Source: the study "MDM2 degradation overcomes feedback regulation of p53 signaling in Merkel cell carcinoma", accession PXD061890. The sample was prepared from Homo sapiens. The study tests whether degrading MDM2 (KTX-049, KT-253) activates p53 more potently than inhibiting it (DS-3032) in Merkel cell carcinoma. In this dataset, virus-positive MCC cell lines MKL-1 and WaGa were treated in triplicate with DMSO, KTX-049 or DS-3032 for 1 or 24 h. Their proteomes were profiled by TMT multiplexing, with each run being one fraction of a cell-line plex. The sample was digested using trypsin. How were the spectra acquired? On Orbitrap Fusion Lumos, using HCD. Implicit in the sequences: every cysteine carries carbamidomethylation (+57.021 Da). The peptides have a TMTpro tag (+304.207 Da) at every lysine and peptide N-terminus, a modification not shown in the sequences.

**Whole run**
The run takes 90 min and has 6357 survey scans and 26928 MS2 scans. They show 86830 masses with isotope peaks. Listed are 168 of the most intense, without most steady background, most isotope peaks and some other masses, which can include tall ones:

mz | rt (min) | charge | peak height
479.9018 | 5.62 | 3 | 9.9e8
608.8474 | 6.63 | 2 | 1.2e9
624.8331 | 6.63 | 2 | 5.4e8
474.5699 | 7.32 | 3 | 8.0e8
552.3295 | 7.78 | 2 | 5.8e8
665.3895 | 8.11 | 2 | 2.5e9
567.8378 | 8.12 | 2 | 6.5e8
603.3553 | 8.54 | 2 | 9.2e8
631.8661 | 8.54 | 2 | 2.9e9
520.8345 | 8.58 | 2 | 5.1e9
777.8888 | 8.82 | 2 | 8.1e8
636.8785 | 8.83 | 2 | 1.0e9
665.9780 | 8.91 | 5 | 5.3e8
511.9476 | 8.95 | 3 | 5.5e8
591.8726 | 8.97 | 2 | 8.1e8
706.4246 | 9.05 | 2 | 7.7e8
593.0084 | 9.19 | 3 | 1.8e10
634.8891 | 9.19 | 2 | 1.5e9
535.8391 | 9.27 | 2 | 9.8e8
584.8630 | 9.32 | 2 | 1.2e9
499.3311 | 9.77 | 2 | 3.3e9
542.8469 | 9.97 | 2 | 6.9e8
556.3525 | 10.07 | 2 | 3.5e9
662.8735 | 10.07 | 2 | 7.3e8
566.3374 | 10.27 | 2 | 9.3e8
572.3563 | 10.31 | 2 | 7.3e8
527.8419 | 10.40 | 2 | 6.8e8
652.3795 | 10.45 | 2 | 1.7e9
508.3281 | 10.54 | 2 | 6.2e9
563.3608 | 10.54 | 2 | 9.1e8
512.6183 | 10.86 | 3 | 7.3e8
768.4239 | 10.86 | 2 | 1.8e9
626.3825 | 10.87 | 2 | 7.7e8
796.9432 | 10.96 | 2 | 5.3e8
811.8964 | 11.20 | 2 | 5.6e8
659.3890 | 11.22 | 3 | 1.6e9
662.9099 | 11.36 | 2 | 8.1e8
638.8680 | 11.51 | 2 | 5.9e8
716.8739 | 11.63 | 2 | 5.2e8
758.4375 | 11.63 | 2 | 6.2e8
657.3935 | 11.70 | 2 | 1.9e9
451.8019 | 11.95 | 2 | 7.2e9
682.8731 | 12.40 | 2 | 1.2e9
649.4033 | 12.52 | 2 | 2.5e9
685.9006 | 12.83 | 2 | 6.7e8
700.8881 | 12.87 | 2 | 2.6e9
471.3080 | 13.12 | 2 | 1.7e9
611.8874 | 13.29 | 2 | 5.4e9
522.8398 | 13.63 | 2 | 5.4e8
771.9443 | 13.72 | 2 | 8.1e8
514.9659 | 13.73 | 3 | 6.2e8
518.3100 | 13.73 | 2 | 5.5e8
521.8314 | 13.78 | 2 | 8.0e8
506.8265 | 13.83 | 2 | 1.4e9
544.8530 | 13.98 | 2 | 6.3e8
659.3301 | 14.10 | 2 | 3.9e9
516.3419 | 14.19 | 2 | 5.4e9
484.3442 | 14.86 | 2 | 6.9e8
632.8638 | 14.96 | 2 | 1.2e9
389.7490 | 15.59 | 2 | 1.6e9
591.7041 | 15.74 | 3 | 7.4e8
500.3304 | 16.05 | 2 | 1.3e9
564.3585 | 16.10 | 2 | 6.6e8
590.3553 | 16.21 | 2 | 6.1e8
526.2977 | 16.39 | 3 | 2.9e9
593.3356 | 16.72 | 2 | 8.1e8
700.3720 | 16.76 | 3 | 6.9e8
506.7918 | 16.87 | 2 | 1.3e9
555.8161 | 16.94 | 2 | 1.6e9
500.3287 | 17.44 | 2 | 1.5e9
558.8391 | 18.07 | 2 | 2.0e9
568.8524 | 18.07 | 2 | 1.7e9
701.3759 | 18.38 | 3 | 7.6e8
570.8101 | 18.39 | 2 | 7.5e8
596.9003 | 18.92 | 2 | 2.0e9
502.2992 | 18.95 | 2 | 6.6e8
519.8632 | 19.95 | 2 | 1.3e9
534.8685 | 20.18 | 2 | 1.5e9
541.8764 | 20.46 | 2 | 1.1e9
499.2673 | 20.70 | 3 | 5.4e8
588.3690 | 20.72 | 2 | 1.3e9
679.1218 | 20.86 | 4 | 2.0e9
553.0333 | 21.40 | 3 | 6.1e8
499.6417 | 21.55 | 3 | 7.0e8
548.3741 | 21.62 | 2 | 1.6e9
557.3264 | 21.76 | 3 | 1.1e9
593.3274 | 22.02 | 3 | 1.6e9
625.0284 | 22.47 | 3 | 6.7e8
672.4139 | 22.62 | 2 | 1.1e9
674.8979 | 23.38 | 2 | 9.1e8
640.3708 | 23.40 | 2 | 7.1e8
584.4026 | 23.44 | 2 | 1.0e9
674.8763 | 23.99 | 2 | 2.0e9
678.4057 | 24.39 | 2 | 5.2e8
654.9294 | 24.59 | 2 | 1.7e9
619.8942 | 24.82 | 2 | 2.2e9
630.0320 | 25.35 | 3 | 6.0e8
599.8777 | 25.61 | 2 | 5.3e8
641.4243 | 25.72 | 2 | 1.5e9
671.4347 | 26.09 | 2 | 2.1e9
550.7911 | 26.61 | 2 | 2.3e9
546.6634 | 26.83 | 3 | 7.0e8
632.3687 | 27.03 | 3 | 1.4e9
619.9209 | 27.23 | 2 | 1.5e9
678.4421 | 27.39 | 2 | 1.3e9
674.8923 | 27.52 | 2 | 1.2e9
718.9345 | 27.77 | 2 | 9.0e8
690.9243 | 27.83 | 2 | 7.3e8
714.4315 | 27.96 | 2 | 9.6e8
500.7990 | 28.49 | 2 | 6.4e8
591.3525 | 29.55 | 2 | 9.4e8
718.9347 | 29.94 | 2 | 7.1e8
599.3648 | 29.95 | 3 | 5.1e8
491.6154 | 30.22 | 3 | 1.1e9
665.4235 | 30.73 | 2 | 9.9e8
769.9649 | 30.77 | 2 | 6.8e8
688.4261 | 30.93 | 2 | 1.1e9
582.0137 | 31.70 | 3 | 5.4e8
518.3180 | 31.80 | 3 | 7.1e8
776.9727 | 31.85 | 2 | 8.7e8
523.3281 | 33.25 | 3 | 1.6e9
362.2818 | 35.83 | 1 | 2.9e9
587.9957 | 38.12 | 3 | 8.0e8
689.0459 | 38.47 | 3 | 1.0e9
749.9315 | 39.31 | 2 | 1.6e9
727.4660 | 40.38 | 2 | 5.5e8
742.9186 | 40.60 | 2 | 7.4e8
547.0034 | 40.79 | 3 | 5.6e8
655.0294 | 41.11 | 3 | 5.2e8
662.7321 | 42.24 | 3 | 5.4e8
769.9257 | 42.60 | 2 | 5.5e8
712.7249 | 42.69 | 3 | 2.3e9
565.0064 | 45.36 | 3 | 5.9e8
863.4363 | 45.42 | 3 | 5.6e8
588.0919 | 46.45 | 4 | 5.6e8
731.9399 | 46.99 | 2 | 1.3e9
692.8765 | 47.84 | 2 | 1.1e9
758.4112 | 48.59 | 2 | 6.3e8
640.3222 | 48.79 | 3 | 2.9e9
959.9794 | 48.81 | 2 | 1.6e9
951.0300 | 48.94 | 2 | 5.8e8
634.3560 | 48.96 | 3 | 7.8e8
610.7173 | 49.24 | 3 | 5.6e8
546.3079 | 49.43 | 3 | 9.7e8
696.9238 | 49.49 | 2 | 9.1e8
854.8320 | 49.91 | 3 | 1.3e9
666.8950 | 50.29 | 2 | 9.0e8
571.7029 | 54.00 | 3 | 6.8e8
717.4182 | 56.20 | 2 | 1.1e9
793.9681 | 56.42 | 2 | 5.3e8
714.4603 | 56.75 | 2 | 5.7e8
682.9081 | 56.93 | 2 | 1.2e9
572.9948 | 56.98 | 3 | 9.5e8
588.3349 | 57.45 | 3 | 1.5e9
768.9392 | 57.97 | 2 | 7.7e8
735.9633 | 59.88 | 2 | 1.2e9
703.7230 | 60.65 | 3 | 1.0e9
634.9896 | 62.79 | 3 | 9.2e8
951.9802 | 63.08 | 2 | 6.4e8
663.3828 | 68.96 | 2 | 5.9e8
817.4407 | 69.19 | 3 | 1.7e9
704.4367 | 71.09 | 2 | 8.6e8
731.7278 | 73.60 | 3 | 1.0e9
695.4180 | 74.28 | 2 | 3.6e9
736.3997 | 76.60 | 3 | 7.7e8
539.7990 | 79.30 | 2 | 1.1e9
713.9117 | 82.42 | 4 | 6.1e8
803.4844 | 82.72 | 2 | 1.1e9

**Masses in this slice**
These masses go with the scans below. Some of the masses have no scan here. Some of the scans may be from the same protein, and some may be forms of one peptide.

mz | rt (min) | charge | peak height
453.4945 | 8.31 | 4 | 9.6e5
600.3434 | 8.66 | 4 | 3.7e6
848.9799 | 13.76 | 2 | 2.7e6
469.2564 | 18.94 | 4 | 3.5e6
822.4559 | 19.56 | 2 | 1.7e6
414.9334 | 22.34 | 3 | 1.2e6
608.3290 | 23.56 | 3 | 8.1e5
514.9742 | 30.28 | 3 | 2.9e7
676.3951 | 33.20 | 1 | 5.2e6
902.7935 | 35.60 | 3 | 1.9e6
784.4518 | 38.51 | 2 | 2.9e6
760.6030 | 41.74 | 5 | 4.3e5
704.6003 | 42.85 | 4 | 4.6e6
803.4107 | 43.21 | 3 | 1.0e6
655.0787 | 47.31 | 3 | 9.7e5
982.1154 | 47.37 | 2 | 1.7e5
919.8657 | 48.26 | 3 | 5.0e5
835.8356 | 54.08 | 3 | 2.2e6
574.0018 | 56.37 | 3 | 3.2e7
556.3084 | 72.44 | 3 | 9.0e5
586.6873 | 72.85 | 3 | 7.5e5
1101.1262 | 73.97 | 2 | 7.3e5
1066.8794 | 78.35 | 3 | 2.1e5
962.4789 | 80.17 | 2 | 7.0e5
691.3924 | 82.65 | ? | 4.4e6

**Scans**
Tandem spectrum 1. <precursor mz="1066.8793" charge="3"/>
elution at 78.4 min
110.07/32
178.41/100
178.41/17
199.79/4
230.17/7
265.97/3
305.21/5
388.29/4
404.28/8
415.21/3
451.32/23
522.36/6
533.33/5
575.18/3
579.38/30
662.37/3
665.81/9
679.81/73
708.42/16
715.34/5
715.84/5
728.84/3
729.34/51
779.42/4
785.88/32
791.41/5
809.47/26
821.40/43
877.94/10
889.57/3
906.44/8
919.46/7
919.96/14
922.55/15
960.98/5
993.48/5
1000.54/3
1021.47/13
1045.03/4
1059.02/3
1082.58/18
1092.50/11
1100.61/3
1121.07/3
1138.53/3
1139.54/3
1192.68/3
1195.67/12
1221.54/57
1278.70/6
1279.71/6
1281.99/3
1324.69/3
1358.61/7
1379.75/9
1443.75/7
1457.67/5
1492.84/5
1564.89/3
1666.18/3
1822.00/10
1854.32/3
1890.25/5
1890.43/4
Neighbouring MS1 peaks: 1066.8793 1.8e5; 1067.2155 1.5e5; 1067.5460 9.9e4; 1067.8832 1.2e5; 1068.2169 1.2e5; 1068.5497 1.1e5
Top hit: VEEEDDAEHVLALTM[Oxidation]LCLTEGAK selected as M+1
Conf.: 99%
Protein: Nucleoplasmin-3 (NPM3, O75607)
Peak assignments: {"y1 +K": 451.32, "y2 +A": 522.36, "y3 +G": 579.38, "y4 +E": 708.42, "y5 +T": 809.47, "y6 +L": 922.55, "y7 +C": 1082.58, "y8 +L": 1195.67, "y10 +TM[Oxidation]": 1443.75, "b1 +V": 404.28, "b2 +E": 533.33, "b3 +E": 662.37, "b4 +E": 791.41, "b5 +D": 906.44, "b6 +D": 1021.47, "b7 +A": 1092.50, "b8 +E": 1221.54, "b9 +H": 1358.61, "b9++": 679.81, "b10 +V": 1457.67, "b10++": 729.34, "b11++ +L": 785.88, "b12++ +A": 821.40, "b13++ +L": 877.94, "b17++": 1138.53, "y9-CH4SO": 1278.70, "y9-H2O": 1324.69, "y10-CH4SO": 1379.75, "y11-CH4SO": 1492.84, "b14-H2O++": 919.46, "H immonium": 110.07, "whole tag": 305.21, "b14-H2O++ isotope": 919.96, "y9-CH4SO isotope": 1279.71}

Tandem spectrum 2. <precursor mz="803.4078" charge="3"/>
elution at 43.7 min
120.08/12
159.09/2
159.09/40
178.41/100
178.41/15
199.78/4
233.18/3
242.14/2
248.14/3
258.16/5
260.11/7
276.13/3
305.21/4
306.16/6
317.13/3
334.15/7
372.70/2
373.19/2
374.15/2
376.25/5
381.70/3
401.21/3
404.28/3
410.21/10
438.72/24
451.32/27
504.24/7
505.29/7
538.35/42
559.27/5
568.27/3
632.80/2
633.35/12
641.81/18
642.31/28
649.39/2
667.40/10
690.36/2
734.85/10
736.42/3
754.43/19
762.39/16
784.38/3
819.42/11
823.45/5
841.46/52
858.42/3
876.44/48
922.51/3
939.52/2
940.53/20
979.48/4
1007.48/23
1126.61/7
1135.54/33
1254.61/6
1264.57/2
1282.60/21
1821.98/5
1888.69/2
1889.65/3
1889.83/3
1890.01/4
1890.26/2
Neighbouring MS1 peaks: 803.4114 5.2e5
Top hit: AEQEGGMQFWVSSESK
Conf.: 99%
Protein: CD109 antigen (CD109, Q6YHK3)
Peak assignments: {"y1 +K": 451.32, "y2 +S": 538.35, "y3 +E": 667.40, "y4 +S": 754.43, "y5 +S": 841.46, "y6 +V": 940.53, "y7 +W": 1126.61, "b1 +A": 376.25, "b2 +E": 505.29, "b3 +Q": 633.35, "b4 +E": 762.39, "b5 +G": 819.42, "b6 +G": 876.44, "b7 +M": 1007.48, "b8 +Q": 1135.54, "b9 +F": 1282.60, "y3-H2O": 649.39, "y4-H2O": 736.42, "y5-H2O": 823.45, "y6-H2O": 922.51, "b6-H2O": 858.42, "a7": 979.48, "a9": 1254.61, "int QF-CO": 248.14, "int MQ": 260.11, "int QF": 276.13, "int FW-CO": 306.16, "int GMQ": 317.13, "int FW": 334.15, "int WVS": 373.19, "int GGMQ": 374.15, "F immonium": 120.08, "W immonium": 159.09, "whole tag": 305.21}

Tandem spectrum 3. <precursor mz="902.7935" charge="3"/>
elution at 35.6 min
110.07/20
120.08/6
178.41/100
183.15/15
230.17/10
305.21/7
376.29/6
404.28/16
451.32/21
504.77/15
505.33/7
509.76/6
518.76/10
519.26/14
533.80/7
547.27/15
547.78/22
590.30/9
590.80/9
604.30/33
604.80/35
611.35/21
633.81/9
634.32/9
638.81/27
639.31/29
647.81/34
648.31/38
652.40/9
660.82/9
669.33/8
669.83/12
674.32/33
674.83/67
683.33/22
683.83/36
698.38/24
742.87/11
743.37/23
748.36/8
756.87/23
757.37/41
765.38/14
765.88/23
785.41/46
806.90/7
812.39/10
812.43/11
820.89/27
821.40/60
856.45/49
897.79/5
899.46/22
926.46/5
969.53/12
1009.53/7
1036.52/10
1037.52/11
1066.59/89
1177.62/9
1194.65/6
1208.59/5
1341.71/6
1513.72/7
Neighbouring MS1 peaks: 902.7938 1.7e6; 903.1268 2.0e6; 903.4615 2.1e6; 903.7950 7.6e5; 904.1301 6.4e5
Top hit: VTFCSHGNSAFQPIASSCK
Conf.: 99%
Protein: YEATS domain-containing protein 2 (YEATS2, Q9ULM3)
Peak assignments: {"y1 +K": 451.32, "y2 +C": 611.35, "y3 +S": 698.38, "y4 +S": 785.41, "y5 +A": 856.45, "y6 +I": 969.53, "y7 +P": 1066.59, "y7++": 533.80, "y8 +Q": 1194.65, "y9 +F": 1341.71, "b1 +V": 404.28, "b2 +T": 505.33, "b3 +F": 652.40, "b4 +C": 812.43, "b5 +S": 899.46, "b6 +H": 1036.52, "b6++": 518.76, "b7++ +G": 547.27, "b8++ +N": 604.30, "b9++ +S": 647.81, "b10++ +A": 683.33, "b11++ +F": 756.87, "b12++ +Q": 820.89, "y8-NH3": 1177.62, "b6-H2O++": 509.76, "b9-H2O++": 638.81, "b10-H2O++": 674.32, "b11-NH3++": 748.36, "b12-NH3++": 812.39, "a1": 376.29, "H immonium": 110.07, "F immonium": 120.08, "whole tag": 305.21, "b8++ isotope": 604.80, "b9-H2O++ isotope": 639.31, "b9++ isotope": 648.31, "b10++ isotope": 683.83, "b11++ isotope": 757.37, "b6 isotope": 1037.52}

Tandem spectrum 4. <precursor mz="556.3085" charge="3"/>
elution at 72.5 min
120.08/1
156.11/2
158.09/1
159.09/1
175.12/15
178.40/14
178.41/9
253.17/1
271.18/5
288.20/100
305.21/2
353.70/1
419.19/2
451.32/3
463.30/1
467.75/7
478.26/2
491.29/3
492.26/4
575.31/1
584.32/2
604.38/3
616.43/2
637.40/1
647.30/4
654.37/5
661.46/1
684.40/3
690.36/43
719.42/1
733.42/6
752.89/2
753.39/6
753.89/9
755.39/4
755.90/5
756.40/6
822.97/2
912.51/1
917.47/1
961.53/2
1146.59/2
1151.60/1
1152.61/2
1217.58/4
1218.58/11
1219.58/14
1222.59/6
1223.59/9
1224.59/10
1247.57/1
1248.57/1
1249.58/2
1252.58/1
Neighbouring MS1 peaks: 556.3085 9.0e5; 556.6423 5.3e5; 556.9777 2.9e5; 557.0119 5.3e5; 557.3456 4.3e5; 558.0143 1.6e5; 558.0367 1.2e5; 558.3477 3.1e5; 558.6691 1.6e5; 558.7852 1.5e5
Top hit: WLEVEIAPDIR with a sodium ion in place of a proton (+21.982 Da); the site is not settled
Conf.: 90%
Protein: Protein RRP5 homolog (PDCD11, Q14690)
Peak assignments: {"y1 +R": 175.12, "y2 +I": 288.20, "y6": 684.40, "y8++ +VE[Cation:Na]": 467.75, "b1 +W": 491.29, "b2 +L": 604.38, "b3 +E": 733.42, "y1-NH3": 158.09, "y2-NH3": 271.18, "y8-NH3": 917.47, "a1": 463.30, "W immonium": 159.09, "whole tag": 305.21}

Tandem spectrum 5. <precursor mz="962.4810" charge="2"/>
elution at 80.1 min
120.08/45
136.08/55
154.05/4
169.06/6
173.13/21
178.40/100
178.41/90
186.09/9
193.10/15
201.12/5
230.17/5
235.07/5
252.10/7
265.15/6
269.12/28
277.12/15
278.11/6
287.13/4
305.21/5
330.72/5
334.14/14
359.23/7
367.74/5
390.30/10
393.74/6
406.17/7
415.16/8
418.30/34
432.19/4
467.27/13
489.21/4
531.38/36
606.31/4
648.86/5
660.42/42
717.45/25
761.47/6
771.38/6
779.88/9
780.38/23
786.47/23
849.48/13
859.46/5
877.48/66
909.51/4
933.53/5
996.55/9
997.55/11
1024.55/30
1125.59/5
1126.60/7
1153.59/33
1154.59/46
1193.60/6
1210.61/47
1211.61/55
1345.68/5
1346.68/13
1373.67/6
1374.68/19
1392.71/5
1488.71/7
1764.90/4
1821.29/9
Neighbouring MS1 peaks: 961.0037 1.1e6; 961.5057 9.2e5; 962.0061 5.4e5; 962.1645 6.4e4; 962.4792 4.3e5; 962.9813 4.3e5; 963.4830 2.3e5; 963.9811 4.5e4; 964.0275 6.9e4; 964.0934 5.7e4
Top hit: LIEGCFEGYNATVF
Conf.: 99%
Protein: Kinesin-like protein KIF21A (KIF21A, Q7Z4S6)
Peak assignments: {"y2 +VF": 265.15, "b1 +L": 418.30, "b2 +I": 531.38, "b3 +E": 660.42, "b4 +G": 717.45, "b5 +C": 877.48, "b6 +F": 1024.55, "b7 +E": 1153.59, "b8 +G": 1210.61, "b9 +Y": 1373.67, "b5-H2O": 859.46, "a1": 390.30, "a5": 849.48, "a6": 996.55, "a7": 1125.59, "a9": 1345.68, "int NAT-H2O": 269.12, "int NAT": 287.13, "int FEG": 334.14, "int GYNA": 406.17, "F immonium": 120.08, "Y immonium": 136.08, "whole tag": 305.21, "a6 isotope": 997.55, "a7 isotope": 1126.60, "b7 isotope": 1154.59, "b8 isotope": 1211.61}

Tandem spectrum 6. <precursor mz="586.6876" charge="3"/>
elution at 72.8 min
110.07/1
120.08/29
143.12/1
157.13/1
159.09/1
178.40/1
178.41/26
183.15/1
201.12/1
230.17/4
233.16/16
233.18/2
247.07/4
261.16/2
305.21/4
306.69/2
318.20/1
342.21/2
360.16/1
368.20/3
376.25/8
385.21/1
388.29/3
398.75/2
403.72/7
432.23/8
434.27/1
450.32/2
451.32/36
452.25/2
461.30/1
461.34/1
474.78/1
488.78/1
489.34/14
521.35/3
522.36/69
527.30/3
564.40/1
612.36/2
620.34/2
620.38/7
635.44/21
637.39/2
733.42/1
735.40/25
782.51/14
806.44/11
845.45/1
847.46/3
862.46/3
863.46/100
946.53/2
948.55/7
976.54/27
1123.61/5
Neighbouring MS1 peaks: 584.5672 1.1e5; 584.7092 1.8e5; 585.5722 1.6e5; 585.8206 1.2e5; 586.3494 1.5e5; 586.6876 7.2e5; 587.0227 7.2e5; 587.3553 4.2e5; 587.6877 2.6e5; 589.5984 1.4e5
Top hit: AIMDAGIFIAK
Conf.: 99%
Protein: Phosphatidylinositol-3-phosphate phosphatase MTMR7 (MTMR7, Q9Y216)
Peak assignments: {"y1 +K": 451.32, "y2 +A": 522.36, "y3 +I": 635.44, "y4 +F": 782.51, "b1 +A": 376.25, "b2 +I": 489.34, "b3 +M": 620.38, "b4 +D": 735.40, "b5 +A": 806.44, "b6 +G": 863.46, "b7 +I": 976.54, "b8 +F": 1123.61, "b6-H2O": 845.45, "a2": 461.34, "a7": 948.55, "int IF-CO": 233.16, "int MD": 247.07, "int IF": 261.16, "int IMD": 360.16, "F immonium": 120.08, "whole tag": 305.21}

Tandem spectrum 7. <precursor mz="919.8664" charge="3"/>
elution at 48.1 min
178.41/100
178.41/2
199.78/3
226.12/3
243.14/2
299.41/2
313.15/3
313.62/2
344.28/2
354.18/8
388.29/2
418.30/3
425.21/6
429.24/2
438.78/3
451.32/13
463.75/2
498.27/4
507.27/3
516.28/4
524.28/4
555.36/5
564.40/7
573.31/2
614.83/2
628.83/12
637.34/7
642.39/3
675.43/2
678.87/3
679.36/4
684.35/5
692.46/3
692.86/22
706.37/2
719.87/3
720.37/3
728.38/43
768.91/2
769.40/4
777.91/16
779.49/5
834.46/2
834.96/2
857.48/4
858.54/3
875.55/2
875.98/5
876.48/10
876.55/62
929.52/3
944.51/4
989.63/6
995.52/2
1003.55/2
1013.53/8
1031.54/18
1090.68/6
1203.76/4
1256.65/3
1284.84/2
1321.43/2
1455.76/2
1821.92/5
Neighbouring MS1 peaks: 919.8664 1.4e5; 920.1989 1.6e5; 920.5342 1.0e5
Top hit: IHSSQSSPQQAVLTIPSQLK
Conf.: 99%
Protein: YEATS domain-containing protein 2 (YEATS2, Q9ULM3)
Peak assignments: {"y1 +K": 451.32, "y2 +L": 564.40, "y3 +Q": 692.46, "y4 +S": 779.49, "y5 +P": 876.55, "y5++": 438.78, "y6 +I": 989.63, "y7 +T": 1090.68, "y8 +L": 1203.76, "b1 +I": 418.30, "b2 +H": 555.36, "b3 +S": 642.39, "b5 +SQ": 857.48, "b5++": 429.24, "b6 +S": 944.51, "b7 +S": 1031.54, "b7++": 516.28, "b9 +PQ": 1256.65, "b9++": 628.83, "b10++ +Q": 692.86, "b11 +A": 1455.76, "b11++": 728.38, "b12++ +V": 777.91, "b13++ +L": 834.46, "y3-NH3": 675.43, "y5-H2O": 858.54, "b6-H2O++": 463.75, "b7-H2O": 1013.53, "b7-H2O++": 507.27, "b10-NH3++": 684.35, "b11-NH3++": 719.87, "b12-H2O++": 768.91, "b12-NH3++": 769.40, "b14-H2O++": 875.98, "a7": 1003.55, "int PQ": 226.12, "int SPQ": 313.15, "int PQQ": 354.18, "int PQQA": 425.21, "int PQQAV": 524.28, "b11-NH3++ isotope": 720.37, "b13++ isotope": 834.96, "b14-H2O++ isotope": 876.48}

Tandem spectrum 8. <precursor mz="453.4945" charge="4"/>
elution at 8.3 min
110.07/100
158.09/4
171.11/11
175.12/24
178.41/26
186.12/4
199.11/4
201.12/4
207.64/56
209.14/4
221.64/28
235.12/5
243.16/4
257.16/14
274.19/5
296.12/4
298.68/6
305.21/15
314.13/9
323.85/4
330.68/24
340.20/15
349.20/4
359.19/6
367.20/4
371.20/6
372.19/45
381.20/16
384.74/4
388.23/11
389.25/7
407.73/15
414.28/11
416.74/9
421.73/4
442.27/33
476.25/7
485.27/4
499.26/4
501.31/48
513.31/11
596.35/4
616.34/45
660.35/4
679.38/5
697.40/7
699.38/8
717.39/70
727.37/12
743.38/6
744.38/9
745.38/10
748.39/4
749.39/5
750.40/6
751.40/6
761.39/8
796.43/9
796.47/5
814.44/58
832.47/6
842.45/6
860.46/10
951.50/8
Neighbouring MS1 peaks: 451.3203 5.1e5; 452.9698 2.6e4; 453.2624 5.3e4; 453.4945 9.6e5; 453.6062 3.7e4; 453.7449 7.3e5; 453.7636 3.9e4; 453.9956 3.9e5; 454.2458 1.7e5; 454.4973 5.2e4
Top hit: HAM[Oxidation]TVHPTDLNVR
Conf.: 99%
Protein: Zinc finger protein 654 (ZNF654, Q8IZM8)
Peak assignments: {"y1 +R": 175.12, "y2 +V": 274.19, "y3 +N": 388.23, "y4 +L": 501.31, "y5 +D": 616.34, "y6 +T": 717.39, "y7 +P": 814.44, "y7++": 407.73, "y8 +H": 951.50, "y8++": 476.25, "b1 +H": 442.27, "b1++": 221.64, "b2 +A": 513.31, "b2++": 257.16, "b3 +M[Oxidation]": 660.35, "b3++": 330.68, "b4 +T": 761.39, "b4++": 381.20, "b5 +V": 860.46, "b6++ +H": 499.26, "y1-NH3": 158.09, "y3-NH3": 371.20, "y6-H2O": 699.38, "y7-H2O": 796.43, "b3-CH4SO": 596.35, "b4-CH4SO": 697.40, "b4-H2O": 743.38, "b4-H2O++": 372.19, "b5-H2O": 842.45, "b5-H2O++": 421.73, "a1": 414.28, "a5": 832.47, "int PT-CO": 171.11, "int PT": 199.11, "int TV": 201.12, "int HP": 235.12, "int PTD-H2O": 296.12, "int PTD": 314.13, "H immonium": 110.07, "whole tag": 305.21}

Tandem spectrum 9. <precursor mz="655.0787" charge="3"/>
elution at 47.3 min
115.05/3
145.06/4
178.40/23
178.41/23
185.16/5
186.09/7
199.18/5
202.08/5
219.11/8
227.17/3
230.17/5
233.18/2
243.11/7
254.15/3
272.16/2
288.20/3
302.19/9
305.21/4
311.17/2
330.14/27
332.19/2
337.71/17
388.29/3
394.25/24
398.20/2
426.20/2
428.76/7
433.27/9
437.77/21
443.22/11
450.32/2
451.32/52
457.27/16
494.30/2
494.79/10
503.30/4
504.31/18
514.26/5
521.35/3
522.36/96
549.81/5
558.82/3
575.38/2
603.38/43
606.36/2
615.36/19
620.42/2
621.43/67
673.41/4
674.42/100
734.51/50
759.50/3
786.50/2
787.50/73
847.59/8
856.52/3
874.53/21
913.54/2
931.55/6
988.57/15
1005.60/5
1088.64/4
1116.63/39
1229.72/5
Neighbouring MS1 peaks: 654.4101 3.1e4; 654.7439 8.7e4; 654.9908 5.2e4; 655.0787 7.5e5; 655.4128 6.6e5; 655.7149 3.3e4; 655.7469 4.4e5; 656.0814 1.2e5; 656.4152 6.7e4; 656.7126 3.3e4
Top hit: QAVAISGGQILVAK
Conf.: 99%
Protein: YEATS domain-containing protein 2 (YEATS2, Q9ULM3)
Peak assignments: {"y1 +K": 451.32, "y2 +A": 522.36, "y3 +V": 621.43, "y4 +L": 734.51, "y5 +I": 847.59, "b1 +Q": 433.27, "b2 +A": 504.31, "b3 +V": 603.38, "b4 +A": 674.42, "b5 +I": 787.50, "b6 +S": 874.53, "b7 +G": 931.55, "b8 +G": 988.57, "b9 +Q": 1116.63, "b10 +I": 1229.72, "b6-H2O": 856.52, "b7-H2O": 913.54, "a3": 575.38, "a5": 759.50, "a9": 1088.64, "int GG": 115.05, "int SG": 145.06, "int GQ": 186.09, "int IL-CO": 199.18, "int SGG": 202.08, "int IL": 227.17, "int GGQ": 243.11, "int AIS-H2O": 254.15, "int AIS": 272.16, "int SGGQ": 330.14, "whole tag": 305.21}

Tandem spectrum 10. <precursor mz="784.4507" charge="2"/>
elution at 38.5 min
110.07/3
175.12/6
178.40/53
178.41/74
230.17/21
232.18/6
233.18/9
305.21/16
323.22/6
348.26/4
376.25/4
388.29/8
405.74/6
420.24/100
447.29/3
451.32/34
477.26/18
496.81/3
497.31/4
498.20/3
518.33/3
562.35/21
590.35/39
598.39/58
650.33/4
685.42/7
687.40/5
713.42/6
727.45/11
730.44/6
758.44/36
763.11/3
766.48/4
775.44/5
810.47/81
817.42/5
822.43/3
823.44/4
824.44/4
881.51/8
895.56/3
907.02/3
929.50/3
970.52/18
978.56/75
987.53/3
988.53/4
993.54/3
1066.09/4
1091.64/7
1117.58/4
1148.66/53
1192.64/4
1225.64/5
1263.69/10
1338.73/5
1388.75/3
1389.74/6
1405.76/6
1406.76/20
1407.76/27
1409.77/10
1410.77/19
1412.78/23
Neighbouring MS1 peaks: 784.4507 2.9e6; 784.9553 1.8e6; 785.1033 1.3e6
Top hit: N[Deamidated]GLPAPDFK
Conf.: 99%
Protein: Kinesin-like protein KIF21A (KIF21A, Q7Z4S6)
Peak assignments: {"y1 +K": 451.32, "y2 +F": 598.39, "y3 +D": 713.42, "y4 +P": 810.47, "y4++": 405.74, "y5 +A": 881.51, "y6 +P": 978.56, "y7 +L": 1091.64, "y8 +G": 1148.66, "b1 +N[Deamidated]": 420.24, "b2 +G": 477.26, "b3 +L": 590.35, "b4 +P": 687.40, "b5 +A": 758.44, "b7 +PD": 970.52, "b8 +F": 1117.58, "a3": 562.35, "a5": 730.44, "p-H2O++": 775.44, "whole tag": 305.21}

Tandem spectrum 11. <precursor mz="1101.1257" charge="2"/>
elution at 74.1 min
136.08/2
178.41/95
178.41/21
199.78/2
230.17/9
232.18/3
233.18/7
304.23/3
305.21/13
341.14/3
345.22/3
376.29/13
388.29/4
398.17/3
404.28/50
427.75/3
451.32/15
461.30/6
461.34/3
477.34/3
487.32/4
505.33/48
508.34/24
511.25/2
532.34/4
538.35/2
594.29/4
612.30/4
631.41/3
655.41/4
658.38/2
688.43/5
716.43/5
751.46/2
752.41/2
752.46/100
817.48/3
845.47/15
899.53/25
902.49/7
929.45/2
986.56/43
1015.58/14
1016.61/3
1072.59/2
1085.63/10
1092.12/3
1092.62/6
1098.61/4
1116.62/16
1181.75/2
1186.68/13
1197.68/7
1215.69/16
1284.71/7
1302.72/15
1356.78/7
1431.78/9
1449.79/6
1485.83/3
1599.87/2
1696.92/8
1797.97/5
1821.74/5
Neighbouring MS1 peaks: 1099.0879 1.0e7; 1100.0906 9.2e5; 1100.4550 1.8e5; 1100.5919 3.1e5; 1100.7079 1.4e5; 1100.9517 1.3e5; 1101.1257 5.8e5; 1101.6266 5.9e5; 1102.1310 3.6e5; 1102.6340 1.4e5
Top hit: VTPNEGLTVSFPFGK
Conf.: 99%
Protein: Protein RRP5 homolog (PDCD11, Q14690)
Peak assignments: {"y1 +K": 451.32, "y2 +G": 508.34, "y3 +F": 655.41, "y4 +P": 752.46, "y5 +F": 899.53, "y6 +S": 986.56, "y7 +V": 1085.63, "y8 +T": 1186.68, "y10 +GL": 1356.78, "y11 +E": 1485.83, "y12 +N": 1599.87, "y13 +P": 1696.92, "y14 +T": 1797.97, "b1 +V": 404.28, "b2 +T": 505.33, "b4 +PN": 716.43, "b5 +E": 845.47, "b6 +G": 902.49, "b7 +L": 1015.58, "b8 +T": 1116.62, "b9 +V": 1215.69, "b10 +S": 1302.72, "b11 +F": 1449.79, "b2-H2O": 487.32, "b8-H2O": 1098.61, "b9-H2O": 1197.68, "b10-H2O": 1284.71, "b11-H2O": 1431.78, "a1": 376.29, "a2": 477.34, "a4": 688.43, "a5": 817.48, "p-H2O++": 1092.12, "p-NH3++": 1092.62, "int PNE": 341.14, "int PNEG": 398.17, "int PNEGL": 511.25, "int PNEGLT": 612.30, "whole tag": 305.21}

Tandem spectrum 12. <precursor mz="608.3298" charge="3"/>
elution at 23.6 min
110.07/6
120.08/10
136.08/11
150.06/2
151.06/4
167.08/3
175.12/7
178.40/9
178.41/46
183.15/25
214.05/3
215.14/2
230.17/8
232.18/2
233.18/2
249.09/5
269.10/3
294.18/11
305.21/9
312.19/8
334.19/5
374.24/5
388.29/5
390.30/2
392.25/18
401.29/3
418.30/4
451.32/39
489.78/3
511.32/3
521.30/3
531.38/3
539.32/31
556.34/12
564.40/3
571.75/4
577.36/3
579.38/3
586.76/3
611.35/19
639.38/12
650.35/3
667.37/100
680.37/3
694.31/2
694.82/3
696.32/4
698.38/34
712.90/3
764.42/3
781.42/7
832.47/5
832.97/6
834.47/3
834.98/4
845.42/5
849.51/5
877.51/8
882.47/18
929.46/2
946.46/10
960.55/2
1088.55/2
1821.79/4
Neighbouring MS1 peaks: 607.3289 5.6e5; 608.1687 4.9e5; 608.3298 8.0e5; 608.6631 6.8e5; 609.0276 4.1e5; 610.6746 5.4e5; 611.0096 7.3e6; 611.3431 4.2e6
Top hit: SFQPITM[Oxidation]SCK
Conf.: 99%
Protein: YEATS domain-containing protein 2 (YEATS2, Q9ULM3)
Peak assignments: {"y1 +K": 451.32, "y2 +C": 611.35, "y3 +S": 698.38, "y4 +M[Oxidation]": 845.42, "y5 +T": 946.46, "b1 +S": 392.25, "b2 +F": 539.32, "b3 +Q": 667.37, "b4 +P": 764.42, "b5 +I": 877.51, "y3-H2O": 680.37, "y4-CH4SO": 781.42, "y5-CH4SO": 882.47, "b2-H2O": 521.30, "b3-NH3": 650.35, "b6-H2O": 960.55, "a2": 511.32, "a3": 639.38, "a5": 849.51, "int IT": 215.14, "int TM[Oxidation]": 249.09, "int PIT-H2O": 294.18, "int PIT": 312.19, "F immonium": 120.08, "whole tag": 305.21}

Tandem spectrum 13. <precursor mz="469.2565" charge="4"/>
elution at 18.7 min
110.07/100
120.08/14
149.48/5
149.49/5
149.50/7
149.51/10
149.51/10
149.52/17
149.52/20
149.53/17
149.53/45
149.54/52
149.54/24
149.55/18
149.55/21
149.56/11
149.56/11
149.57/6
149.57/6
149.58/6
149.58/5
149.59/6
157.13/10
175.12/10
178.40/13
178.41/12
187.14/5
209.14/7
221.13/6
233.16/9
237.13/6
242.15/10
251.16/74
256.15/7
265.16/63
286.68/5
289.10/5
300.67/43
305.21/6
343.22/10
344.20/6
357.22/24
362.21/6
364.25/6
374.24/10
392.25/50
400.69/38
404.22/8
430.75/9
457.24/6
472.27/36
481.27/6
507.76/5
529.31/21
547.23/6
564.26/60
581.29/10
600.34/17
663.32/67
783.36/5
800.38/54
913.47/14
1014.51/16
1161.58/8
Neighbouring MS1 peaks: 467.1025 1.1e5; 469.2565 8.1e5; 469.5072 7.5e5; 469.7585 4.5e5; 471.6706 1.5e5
Top hit: SHAIFTIHVCQTR
Conf.: 99%
Protein: Kinesin-like protein KIF21A (KIF21A, Q7Z4S6)
Peak assignments: {"y1 +R": 175.12, "y3 +QT": 404.22, "y4 +C": 564.26, "y5 +V": 663.32, "y6 +H": 800.38, "y6++": 400.69, "y7 +I": 913.47, "y7++": 457.24, "y8 +T": 1014.51, "y8++": 507.76, "y9 +F": 1161.58, "y9++": 581.29, "b1 +S": 392.25, "b2 +H": 529.31, "b2++": 265.16, "b3 +A": 600.34, "b3++": 300.67, "b4++ +I": 357.22, "b5++ +F": 430.75, "b6++ +T": 481.27, "y4-NH3": 547.23, "y6-NH3": 783.36, "b2-H2O++": 256.15, "b6-H2O++": 472.27, "a1": 364.25, "int HV-CO": 209.14, "int HV": 237.13, "int CQ": 289.10, "int IFT-H2O": 344.20, "int IFT": 362.21, "H immonium": 110.07, "F immonium": 120.08, "whole tag": 305.21}

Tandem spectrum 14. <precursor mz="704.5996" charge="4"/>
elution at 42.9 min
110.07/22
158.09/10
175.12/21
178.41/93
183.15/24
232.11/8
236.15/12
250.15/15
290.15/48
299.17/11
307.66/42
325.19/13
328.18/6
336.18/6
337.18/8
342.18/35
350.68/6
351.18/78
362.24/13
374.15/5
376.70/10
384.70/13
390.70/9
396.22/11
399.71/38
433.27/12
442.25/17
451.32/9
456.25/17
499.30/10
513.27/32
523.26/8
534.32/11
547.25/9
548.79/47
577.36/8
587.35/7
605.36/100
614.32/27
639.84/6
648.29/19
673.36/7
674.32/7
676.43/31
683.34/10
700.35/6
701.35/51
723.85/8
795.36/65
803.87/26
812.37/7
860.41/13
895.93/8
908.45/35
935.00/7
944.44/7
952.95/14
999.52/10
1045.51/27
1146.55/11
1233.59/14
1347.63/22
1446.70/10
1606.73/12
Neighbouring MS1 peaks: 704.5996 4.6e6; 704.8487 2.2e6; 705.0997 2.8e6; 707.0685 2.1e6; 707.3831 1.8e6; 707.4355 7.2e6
Top hit: GHDSPINAICVNSTHIFTAADDR
Conf.: 99%
Protein: Kinesin-like protein KIF21A (KIF21A, Q7Z4S6)
Peak assignments: {"y1 +R": 175.12, "y2 +D": 290.15, "y5 +AAD": 547.25, "y6 +T": 648.29, "y7 +F": 795.36, "y8 +I": 908.45, "y9 +H": 1045.51, "y9++": 523.26, "y10 +T": 1146.55, "y11 +S": 1233.59, "y12 +N": 1347.63, "y12++": 674.32, "y13 +V": 1446.70, "y13++": 723.85, "y14 +C": 1606.73, "y14++": 803.87, "y15++ +I": 860.41, "y16++ +A": 895.93, "y17++ +N": 952.95, "b1 +G": 362.24, "b2 +H": 499.30, "b2++": 250.15, "b3 +D": 614.32, "b3++": 307.66, "b4 +S": 701.35, "b4++": 351.18, "b5++ +P": 399.71, "b6++ +I": 456.25, "b7++ +N": 513.27, "b8++ +A": 548.79, "y1-NH3": 158.09, "y17-NH3++": 944.44, "b4-H2O": 683.34, "b4-H2O++": 342.18, "b5-H2O++": 390.70, "a4": 673.36, "p-NH3++++": 700.35, "int INA": 299.17, "int PIN": 325.19, "int CVN": 374.15, "int PINA": 396.22, "H immonium": 110.07}

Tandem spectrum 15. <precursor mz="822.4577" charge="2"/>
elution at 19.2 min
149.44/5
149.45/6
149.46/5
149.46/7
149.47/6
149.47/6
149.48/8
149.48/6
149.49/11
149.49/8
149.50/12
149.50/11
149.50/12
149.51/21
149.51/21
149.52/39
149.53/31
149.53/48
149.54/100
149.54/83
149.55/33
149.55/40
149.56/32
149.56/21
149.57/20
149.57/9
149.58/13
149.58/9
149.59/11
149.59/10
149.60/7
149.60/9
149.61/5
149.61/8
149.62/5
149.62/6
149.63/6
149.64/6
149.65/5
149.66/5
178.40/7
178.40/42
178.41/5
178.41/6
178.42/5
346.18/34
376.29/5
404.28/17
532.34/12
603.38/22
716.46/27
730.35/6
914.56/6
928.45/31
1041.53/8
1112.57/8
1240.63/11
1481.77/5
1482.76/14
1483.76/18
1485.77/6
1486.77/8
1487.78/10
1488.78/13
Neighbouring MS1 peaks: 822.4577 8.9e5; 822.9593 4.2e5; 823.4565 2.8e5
Top hit: VQALPTPATN[Deamidated]GNR
Conf.: 95%
Protein: Kinesin-like protein KIF21A (KIF21A, Q7Z4S6)
Peak assignments: {"y3 +GNR": 346.18, "y7": 730.35, "y9 +PT": 928.45, "y10 +L": 1041.53, "y11 +A": 1112.57, "y12 +Q": 1240.63, "b1 +V": 404.28, "b2 +Q": 532.34, "b3 +A": 603.38, "b4 +L": 716.46, "b6 +PT": 914.56, "a1": 376.29}

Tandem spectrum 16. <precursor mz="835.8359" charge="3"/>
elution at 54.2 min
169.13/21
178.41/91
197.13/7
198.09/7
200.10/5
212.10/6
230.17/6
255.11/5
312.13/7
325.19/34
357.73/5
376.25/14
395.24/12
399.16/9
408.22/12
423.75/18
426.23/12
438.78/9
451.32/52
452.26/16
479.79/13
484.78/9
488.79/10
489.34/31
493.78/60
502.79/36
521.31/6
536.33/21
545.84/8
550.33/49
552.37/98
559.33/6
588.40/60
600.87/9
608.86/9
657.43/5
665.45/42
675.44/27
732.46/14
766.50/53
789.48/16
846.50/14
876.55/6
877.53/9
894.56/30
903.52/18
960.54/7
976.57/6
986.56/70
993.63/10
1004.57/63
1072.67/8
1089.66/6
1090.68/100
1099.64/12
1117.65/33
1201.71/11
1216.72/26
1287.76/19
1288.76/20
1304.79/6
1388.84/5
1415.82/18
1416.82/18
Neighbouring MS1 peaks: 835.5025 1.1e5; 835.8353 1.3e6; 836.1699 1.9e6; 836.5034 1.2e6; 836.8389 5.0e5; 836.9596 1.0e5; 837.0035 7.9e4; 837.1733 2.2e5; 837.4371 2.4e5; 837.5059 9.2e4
Top hit: AIVSGGGGTIVAQPVQTLTK
Conf.: 99%
Protein: YEATS domain-containing protein 2 (YEATS2, Q9ULM3)
Peak assignments: {"y1 +K": 451.32, "y2 +T": 552.37, "y3 +L": 665.45, "y4 +T": 766.50, "y5 +Q": 894.56, "y6 +V": 993.63, "y7 +P": 1090.68, "y7++": 545.84, "y10 +VAQ": 1388.84, "b1 +A": 376.25, "b2 +I": 489.34, "b3 +V": 588.40, "b4 +S": 675.44, "b5 +G": 732.46, "b6 +G": 789.48, "b7 +G": 846.50, "b8 +G": 903.52, "b9 +T": 1004.57, "b10 +I": 1117.65, "b11 +V": 1216.72, "b12 +A": 1287.76, "b13 +Q": 1415.82, "y5-H2O": 876.55, "y5-NH3": 877.53, "y5-H2O++": 438.78, "y7-H2O": 1072.67, "y8-NH3": 1201.71, "y8-H2O++": 600.87, "b4-H2O": 657.43, "b9-H2O": 986.56, "b10-H2O": 1099.64, "a9": 976.57, "a10": 1089.66, "int PV-CO": 169.13, "int PV": 197.13, "int AQ": 200.10, "int QPV": 325.19, "int PVQT": 426.23, "b12 isotope": 1288.76, "b13 isotope": 1416.82}

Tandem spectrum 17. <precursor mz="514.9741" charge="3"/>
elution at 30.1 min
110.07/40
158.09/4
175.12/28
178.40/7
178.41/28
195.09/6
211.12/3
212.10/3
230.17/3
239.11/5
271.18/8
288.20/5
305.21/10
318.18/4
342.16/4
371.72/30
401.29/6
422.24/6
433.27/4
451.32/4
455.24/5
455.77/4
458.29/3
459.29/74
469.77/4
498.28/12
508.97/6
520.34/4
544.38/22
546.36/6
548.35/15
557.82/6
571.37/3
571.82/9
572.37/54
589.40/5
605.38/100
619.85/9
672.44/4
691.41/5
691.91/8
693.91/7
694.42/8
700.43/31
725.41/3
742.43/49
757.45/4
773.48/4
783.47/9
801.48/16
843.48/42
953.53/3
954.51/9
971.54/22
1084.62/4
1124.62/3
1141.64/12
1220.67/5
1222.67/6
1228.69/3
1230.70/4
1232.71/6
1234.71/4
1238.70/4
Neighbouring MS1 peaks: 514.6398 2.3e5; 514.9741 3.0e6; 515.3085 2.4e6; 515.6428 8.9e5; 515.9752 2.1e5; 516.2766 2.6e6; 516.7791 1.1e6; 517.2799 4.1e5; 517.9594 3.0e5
Top hit: PGLQTHGFIIR
Conf.: 99%
Protein: Protein RRP5 homolog (PDCD11, Q14690)
Peak assignments: {"y1 +R": 175.12, "y2 +I": 288.20, "y3 +I": 401.29, "y4 +F": 548.35, "y5 +G": 605.38, "y6 +H": 742.43, "y6++": 371.72, "y7 +T": 843.48, "y7++": 422.24, "y8 +Q": 971.54, "y9 +L": 1084.62, "y10 +G": 1141.64, "b2 +PG": 459.29, "b3 +L": 572.37, "b4 +Q": 700.43, "b5 +T": 801.48, "b6++ +H": 469.77, "b7++ +G": 498.28, "b8++ +F": 571.82, "y1-NH3": 158.09, "y2-NH3": 271.18, "y6-NH3": 725.41, "y8-H2O": 953.53, "y8-NH3": 954.51, "b5-H2O": 783.47, "b8-H2O": 1124.62, "a3": 544.38, "a4": 672.44, "a5": 773.48, "p-H2O+++": 508.97, "int HG": 195.09, "int TH-CO": 211.12, "int TH": 239.11, "int GFI": 318.18, "int HGF": 342.16, "int HGFI": 455.24, "H immonium": 110.07, "whole tag": 305.21}

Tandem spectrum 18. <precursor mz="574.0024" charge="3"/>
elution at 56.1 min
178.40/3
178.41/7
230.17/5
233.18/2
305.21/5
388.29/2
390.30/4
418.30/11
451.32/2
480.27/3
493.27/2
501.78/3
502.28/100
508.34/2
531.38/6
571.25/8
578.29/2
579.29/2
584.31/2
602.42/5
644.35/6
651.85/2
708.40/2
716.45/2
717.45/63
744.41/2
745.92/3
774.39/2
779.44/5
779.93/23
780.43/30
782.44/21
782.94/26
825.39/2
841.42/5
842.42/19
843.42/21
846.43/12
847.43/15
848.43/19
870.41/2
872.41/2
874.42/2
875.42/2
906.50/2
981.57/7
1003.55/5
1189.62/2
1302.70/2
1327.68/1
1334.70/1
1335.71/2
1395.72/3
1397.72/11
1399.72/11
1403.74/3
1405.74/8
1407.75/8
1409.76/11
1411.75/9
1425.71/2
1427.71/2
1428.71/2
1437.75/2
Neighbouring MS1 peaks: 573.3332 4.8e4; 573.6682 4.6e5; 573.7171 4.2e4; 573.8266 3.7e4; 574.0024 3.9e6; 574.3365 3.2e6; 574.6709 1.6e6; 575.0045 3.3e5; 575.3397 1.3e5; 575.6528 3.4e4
Top hit: not identified

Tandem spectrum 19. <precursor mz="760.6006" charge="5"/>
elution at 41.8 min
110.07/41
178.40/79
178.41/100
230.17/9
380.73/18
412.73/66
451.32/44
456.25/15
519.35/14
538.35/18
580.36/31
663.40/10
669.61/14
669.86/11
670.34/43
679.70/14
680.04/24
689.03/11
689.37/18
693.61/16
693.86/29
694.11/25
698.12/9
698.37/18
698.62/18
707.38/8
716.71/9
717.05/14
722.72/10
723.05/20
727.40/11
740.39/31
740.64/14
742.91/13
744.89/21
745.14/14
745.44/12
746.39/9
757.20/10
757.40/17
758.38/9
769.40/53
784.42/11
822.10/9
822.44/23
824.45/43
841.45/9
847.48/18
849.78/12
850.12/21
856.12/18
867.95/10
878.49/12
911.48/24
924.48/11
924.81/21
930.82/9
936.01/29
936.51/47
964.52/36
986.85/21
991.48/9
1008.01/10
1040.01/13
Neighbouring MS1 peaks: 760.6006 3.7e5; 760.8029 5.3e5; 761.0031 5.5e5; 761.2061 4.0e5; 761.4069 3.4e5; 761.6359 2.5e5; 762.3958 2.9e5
Top hit: TIPELSVRPSELEDGHTALNTHSVSPM[Oxidation]EK
Conf.: 99%
Protein: Protein RRP5 homolog (PDCD11, Q14690)
Peak assignments: {"y1 +K": 451.32, "y2 +E": 580.36, "y3 +M[Oxidation]": 727.40, "y4 +P": 824.45, "y4++": 412.73, "y5 +S": 911.48, "y5++": 456.25, "y13++": 867.95, "b2 +TI": 519.35, "b4 +PE": 745.44, "b13++": 878.49, "b14++ +D": 936.01, "b15++ +G": 964.52, "b16+++ +H": 689.03, "b17+++ +T": 722.72, "b18+++ +A": 746.39, "b20+++ +LN": 822.10, "y3-CH4SO": 663.40, "y4-CH4SO++": 380.73, "y5-CH4SO": 847.48, "p-NH3^5": 757.20, "H immonium": 110.07, "b16+++ isotope": 689.37, "b17+++ isotope": 723.05, "p-NH3^5 isotope": 757.40, "b20+++ isotope": 822.44, "b14++ isotope": 936.51}

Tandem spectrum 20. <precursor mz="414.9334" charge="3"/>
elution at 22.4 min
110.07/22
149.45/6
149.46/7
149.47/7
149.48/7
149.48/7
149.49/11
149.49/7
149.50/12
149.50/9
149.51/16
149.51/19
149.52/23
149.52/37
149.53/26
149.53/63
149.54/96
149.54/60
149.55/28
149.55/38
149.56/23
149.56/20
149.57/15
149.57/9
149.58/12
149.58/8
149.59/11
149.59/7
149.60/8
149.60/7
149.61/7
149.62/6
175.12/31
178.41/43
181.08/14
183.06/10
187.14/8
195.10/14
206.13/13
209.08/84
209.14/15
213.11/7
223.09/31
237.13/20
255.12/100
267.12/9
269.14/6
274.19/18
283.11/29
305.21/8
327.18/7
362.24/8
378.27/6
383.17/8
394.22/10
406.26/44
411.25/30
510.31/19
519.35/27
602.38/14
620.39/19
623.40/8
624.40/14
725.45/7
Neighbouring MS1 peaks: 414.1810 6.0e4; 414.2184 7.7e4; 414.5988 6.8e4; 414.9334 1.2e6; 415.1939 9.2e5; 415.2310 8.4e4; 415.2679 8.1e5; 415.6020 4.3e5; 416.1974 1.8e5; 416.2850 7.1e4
Top hit: TLTLVHVR
Conf.: 99%
Protein: Nuclear pore complex protein Nup155 (NUP155, O75694)
Peak assignments: {"y1 +R": 175.12, "y2 +V": 274.19, "y3 +H": 411.25, "y3++": 206.13, "y4 +V": 510.31, "y5 +L": 623.40, "b1 +T": 406.26, "b2 +L": 519.35, "b3 +T": 620.39, "y3-NH3": 394.22, "b3-H2O": 602.38, "a1": 378.27, "H immonium": 110.07, "whole tag": 305.21}

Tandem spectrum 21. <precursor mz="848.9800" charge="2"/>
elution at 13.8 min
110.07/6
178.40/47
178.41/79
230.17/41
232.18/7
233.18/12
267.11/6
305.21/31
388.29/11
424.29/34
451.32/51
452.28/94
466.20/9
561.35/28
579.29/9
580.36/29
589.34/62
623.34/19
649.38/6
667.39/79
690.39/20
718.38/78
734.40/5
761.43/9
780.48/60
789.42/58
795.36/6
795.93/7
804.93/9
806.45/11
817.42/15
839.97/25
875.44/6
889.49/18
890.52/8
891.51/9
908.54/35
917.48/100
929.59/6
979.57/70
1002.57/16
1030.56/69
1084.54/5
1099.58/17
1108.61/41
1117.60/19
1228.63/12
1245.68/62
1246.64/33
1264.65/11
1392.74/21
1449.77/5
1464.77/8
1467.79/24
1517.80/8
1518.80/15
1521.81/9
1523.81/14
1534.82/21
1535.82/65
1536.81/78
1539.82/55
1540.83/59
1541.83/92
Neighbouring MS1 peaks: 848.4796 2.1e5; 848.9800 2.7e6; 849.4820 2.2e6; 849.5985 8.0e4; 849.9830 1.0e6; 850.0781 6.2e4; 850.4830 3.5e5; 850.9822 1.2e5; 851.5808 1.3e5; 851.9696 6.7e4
Top hit: FHEAQLSEK
Conf.: 99%
Protein: Nuclear pore complex protein Nup155 (NUP155, O75694)
Peak assignments: {"y1 +K": 451.32, "y2 +E": 580.36, "y3 +S": 667.39, "y4 +L": 780.48, "y5 +Q": 908.54, "y6 +A": 979.57, "y7 +E": 1108.61, "y8 +H": 1245.68, "y8++": 623.34, "b1 +F": 452.28, "b2 +H": 589.34, "b3 +E": 718.38, "b4 +A": 789.42, "b5 +Q": 917.48, "b6 +L": 1030.56, "b7 +S": 1117.60, "b8 +E": 1246.64, "y3-H2O": 649.38, "y5-H2O": 890.52, "y5-NH3": 891.51, "b7-H2O": 1099.58, "b8-H2O": 1228.63, "a1": 424.29, "a2": 561.35, "a3": 690.39, "a4": 761.43, "a5": 889.49, "a6": 1002.57, "p-H2O++": 839.97, "int HE": 267.11, "int HEAQ": 466.20, "H immonium": 110.07, "whole tag": 305.21}

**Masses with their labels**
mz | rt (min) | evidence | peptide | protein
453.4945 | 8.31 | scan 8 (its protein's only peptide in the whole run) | HAM[Oxidation]TVHPTDLNVR | ZNF654 (rests on one peptide)
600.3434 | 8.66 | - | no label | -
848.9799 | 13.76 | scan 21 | FHEAQLSEK | NUP155
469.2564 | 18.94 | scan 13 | SHAIFTIHVCQTR | KIF21A
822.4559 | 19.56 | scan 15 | VQALPTPATN[Deamidated]GNR | KIF21A
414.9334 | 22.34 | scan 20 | TLTLVHVR | NUP155
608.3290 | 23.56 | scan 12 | SFQPITM[Oxidation]SCK | YEATS2
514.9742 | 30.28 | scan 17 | PGLQTHGFIIR | PDCD11
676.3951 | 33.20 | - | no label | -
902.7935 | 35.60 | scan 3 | VTFCSHGNSAFQPIASSCK | YEATS2
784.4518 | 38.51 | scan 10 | N[Deamidated]GLPAPDFK | KIF21A
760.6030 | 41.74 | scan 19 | TIPELSVRPSELEDGHTALNTHSVSPM[Oxidation]EK | PDCD11
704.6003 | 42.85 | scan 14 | GHDSPINAICVNSTHIFTAADDR | KIF21A
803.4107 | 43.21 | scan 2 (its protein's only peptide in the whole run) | AEQEGGMQFWVSSESK | CD109 (rests on one peptide)
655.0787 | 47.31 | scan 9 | QAVAISGGQILVAK | YEATS2
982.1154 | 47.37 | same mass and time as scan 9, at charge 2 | QAVAISGGQILVAK | YEATS2
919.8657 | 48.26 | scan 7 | IHSSQSSPQQAVLTIPSQLK | YEATS2
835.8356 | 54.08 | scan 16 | AIVSGGGGTIVAQPVQTLTK | YEATS2
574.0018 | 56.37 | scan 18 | no label | -
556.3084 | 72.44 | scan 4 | WLEVEIAPDIR with a sodium ion in place of a proton (+21.982 Da) (unlocalised) | PDCD11
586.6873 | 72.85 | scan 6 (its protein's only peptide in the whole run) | AIMDAGIFIAK | MTMR7 (rests on one peptide)
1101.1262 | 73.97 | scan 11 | VTPNEGLTVSFPFGK | PDCD11
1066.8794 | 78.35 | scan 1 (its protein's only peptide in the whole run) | VEEEDDAEHVLALTM[Oxidation]LCLTEGAK selected as M+1 | NPM3 (rests on one peptide)
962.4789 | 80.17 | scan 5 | LIEGCFEGYNATVF | KIF21A
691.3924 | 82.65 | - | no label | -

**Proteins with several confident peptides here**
- Scans 3, 7, 9, 12 and 16: 5 peptides of YEATS domain-containing protein 2 (YEATS2, Q9ULM3). These scans cover residues 417-435, 451-460, 665-678, 700-719 and 1037-1056 of its 1422 residues.
- Scans 4, 11, 17 and 19: 4 peptides of Protein RRP5 homolog (PDCD11, Q14690). These scans cover residues 541-551, 1114-1142, 1165-1175 and 1240-1254 of its 1871 residues.
- Scans 5, 10, 13, 14 and 15: 5 peptides of Kinesin-like protein KIF21A (KIF21A, Q7Z4S6). These scans cover residues 72-85, 135-143, 226-238, 889-901 and 1624-1646 of its 1674 residues.
- Scans 20 and 21: 2 peptides of Nuclear pore complex protein Nup155 (NUP155, O75694). These scans cover residues 384-391 and 767-775 of its 1391 residues.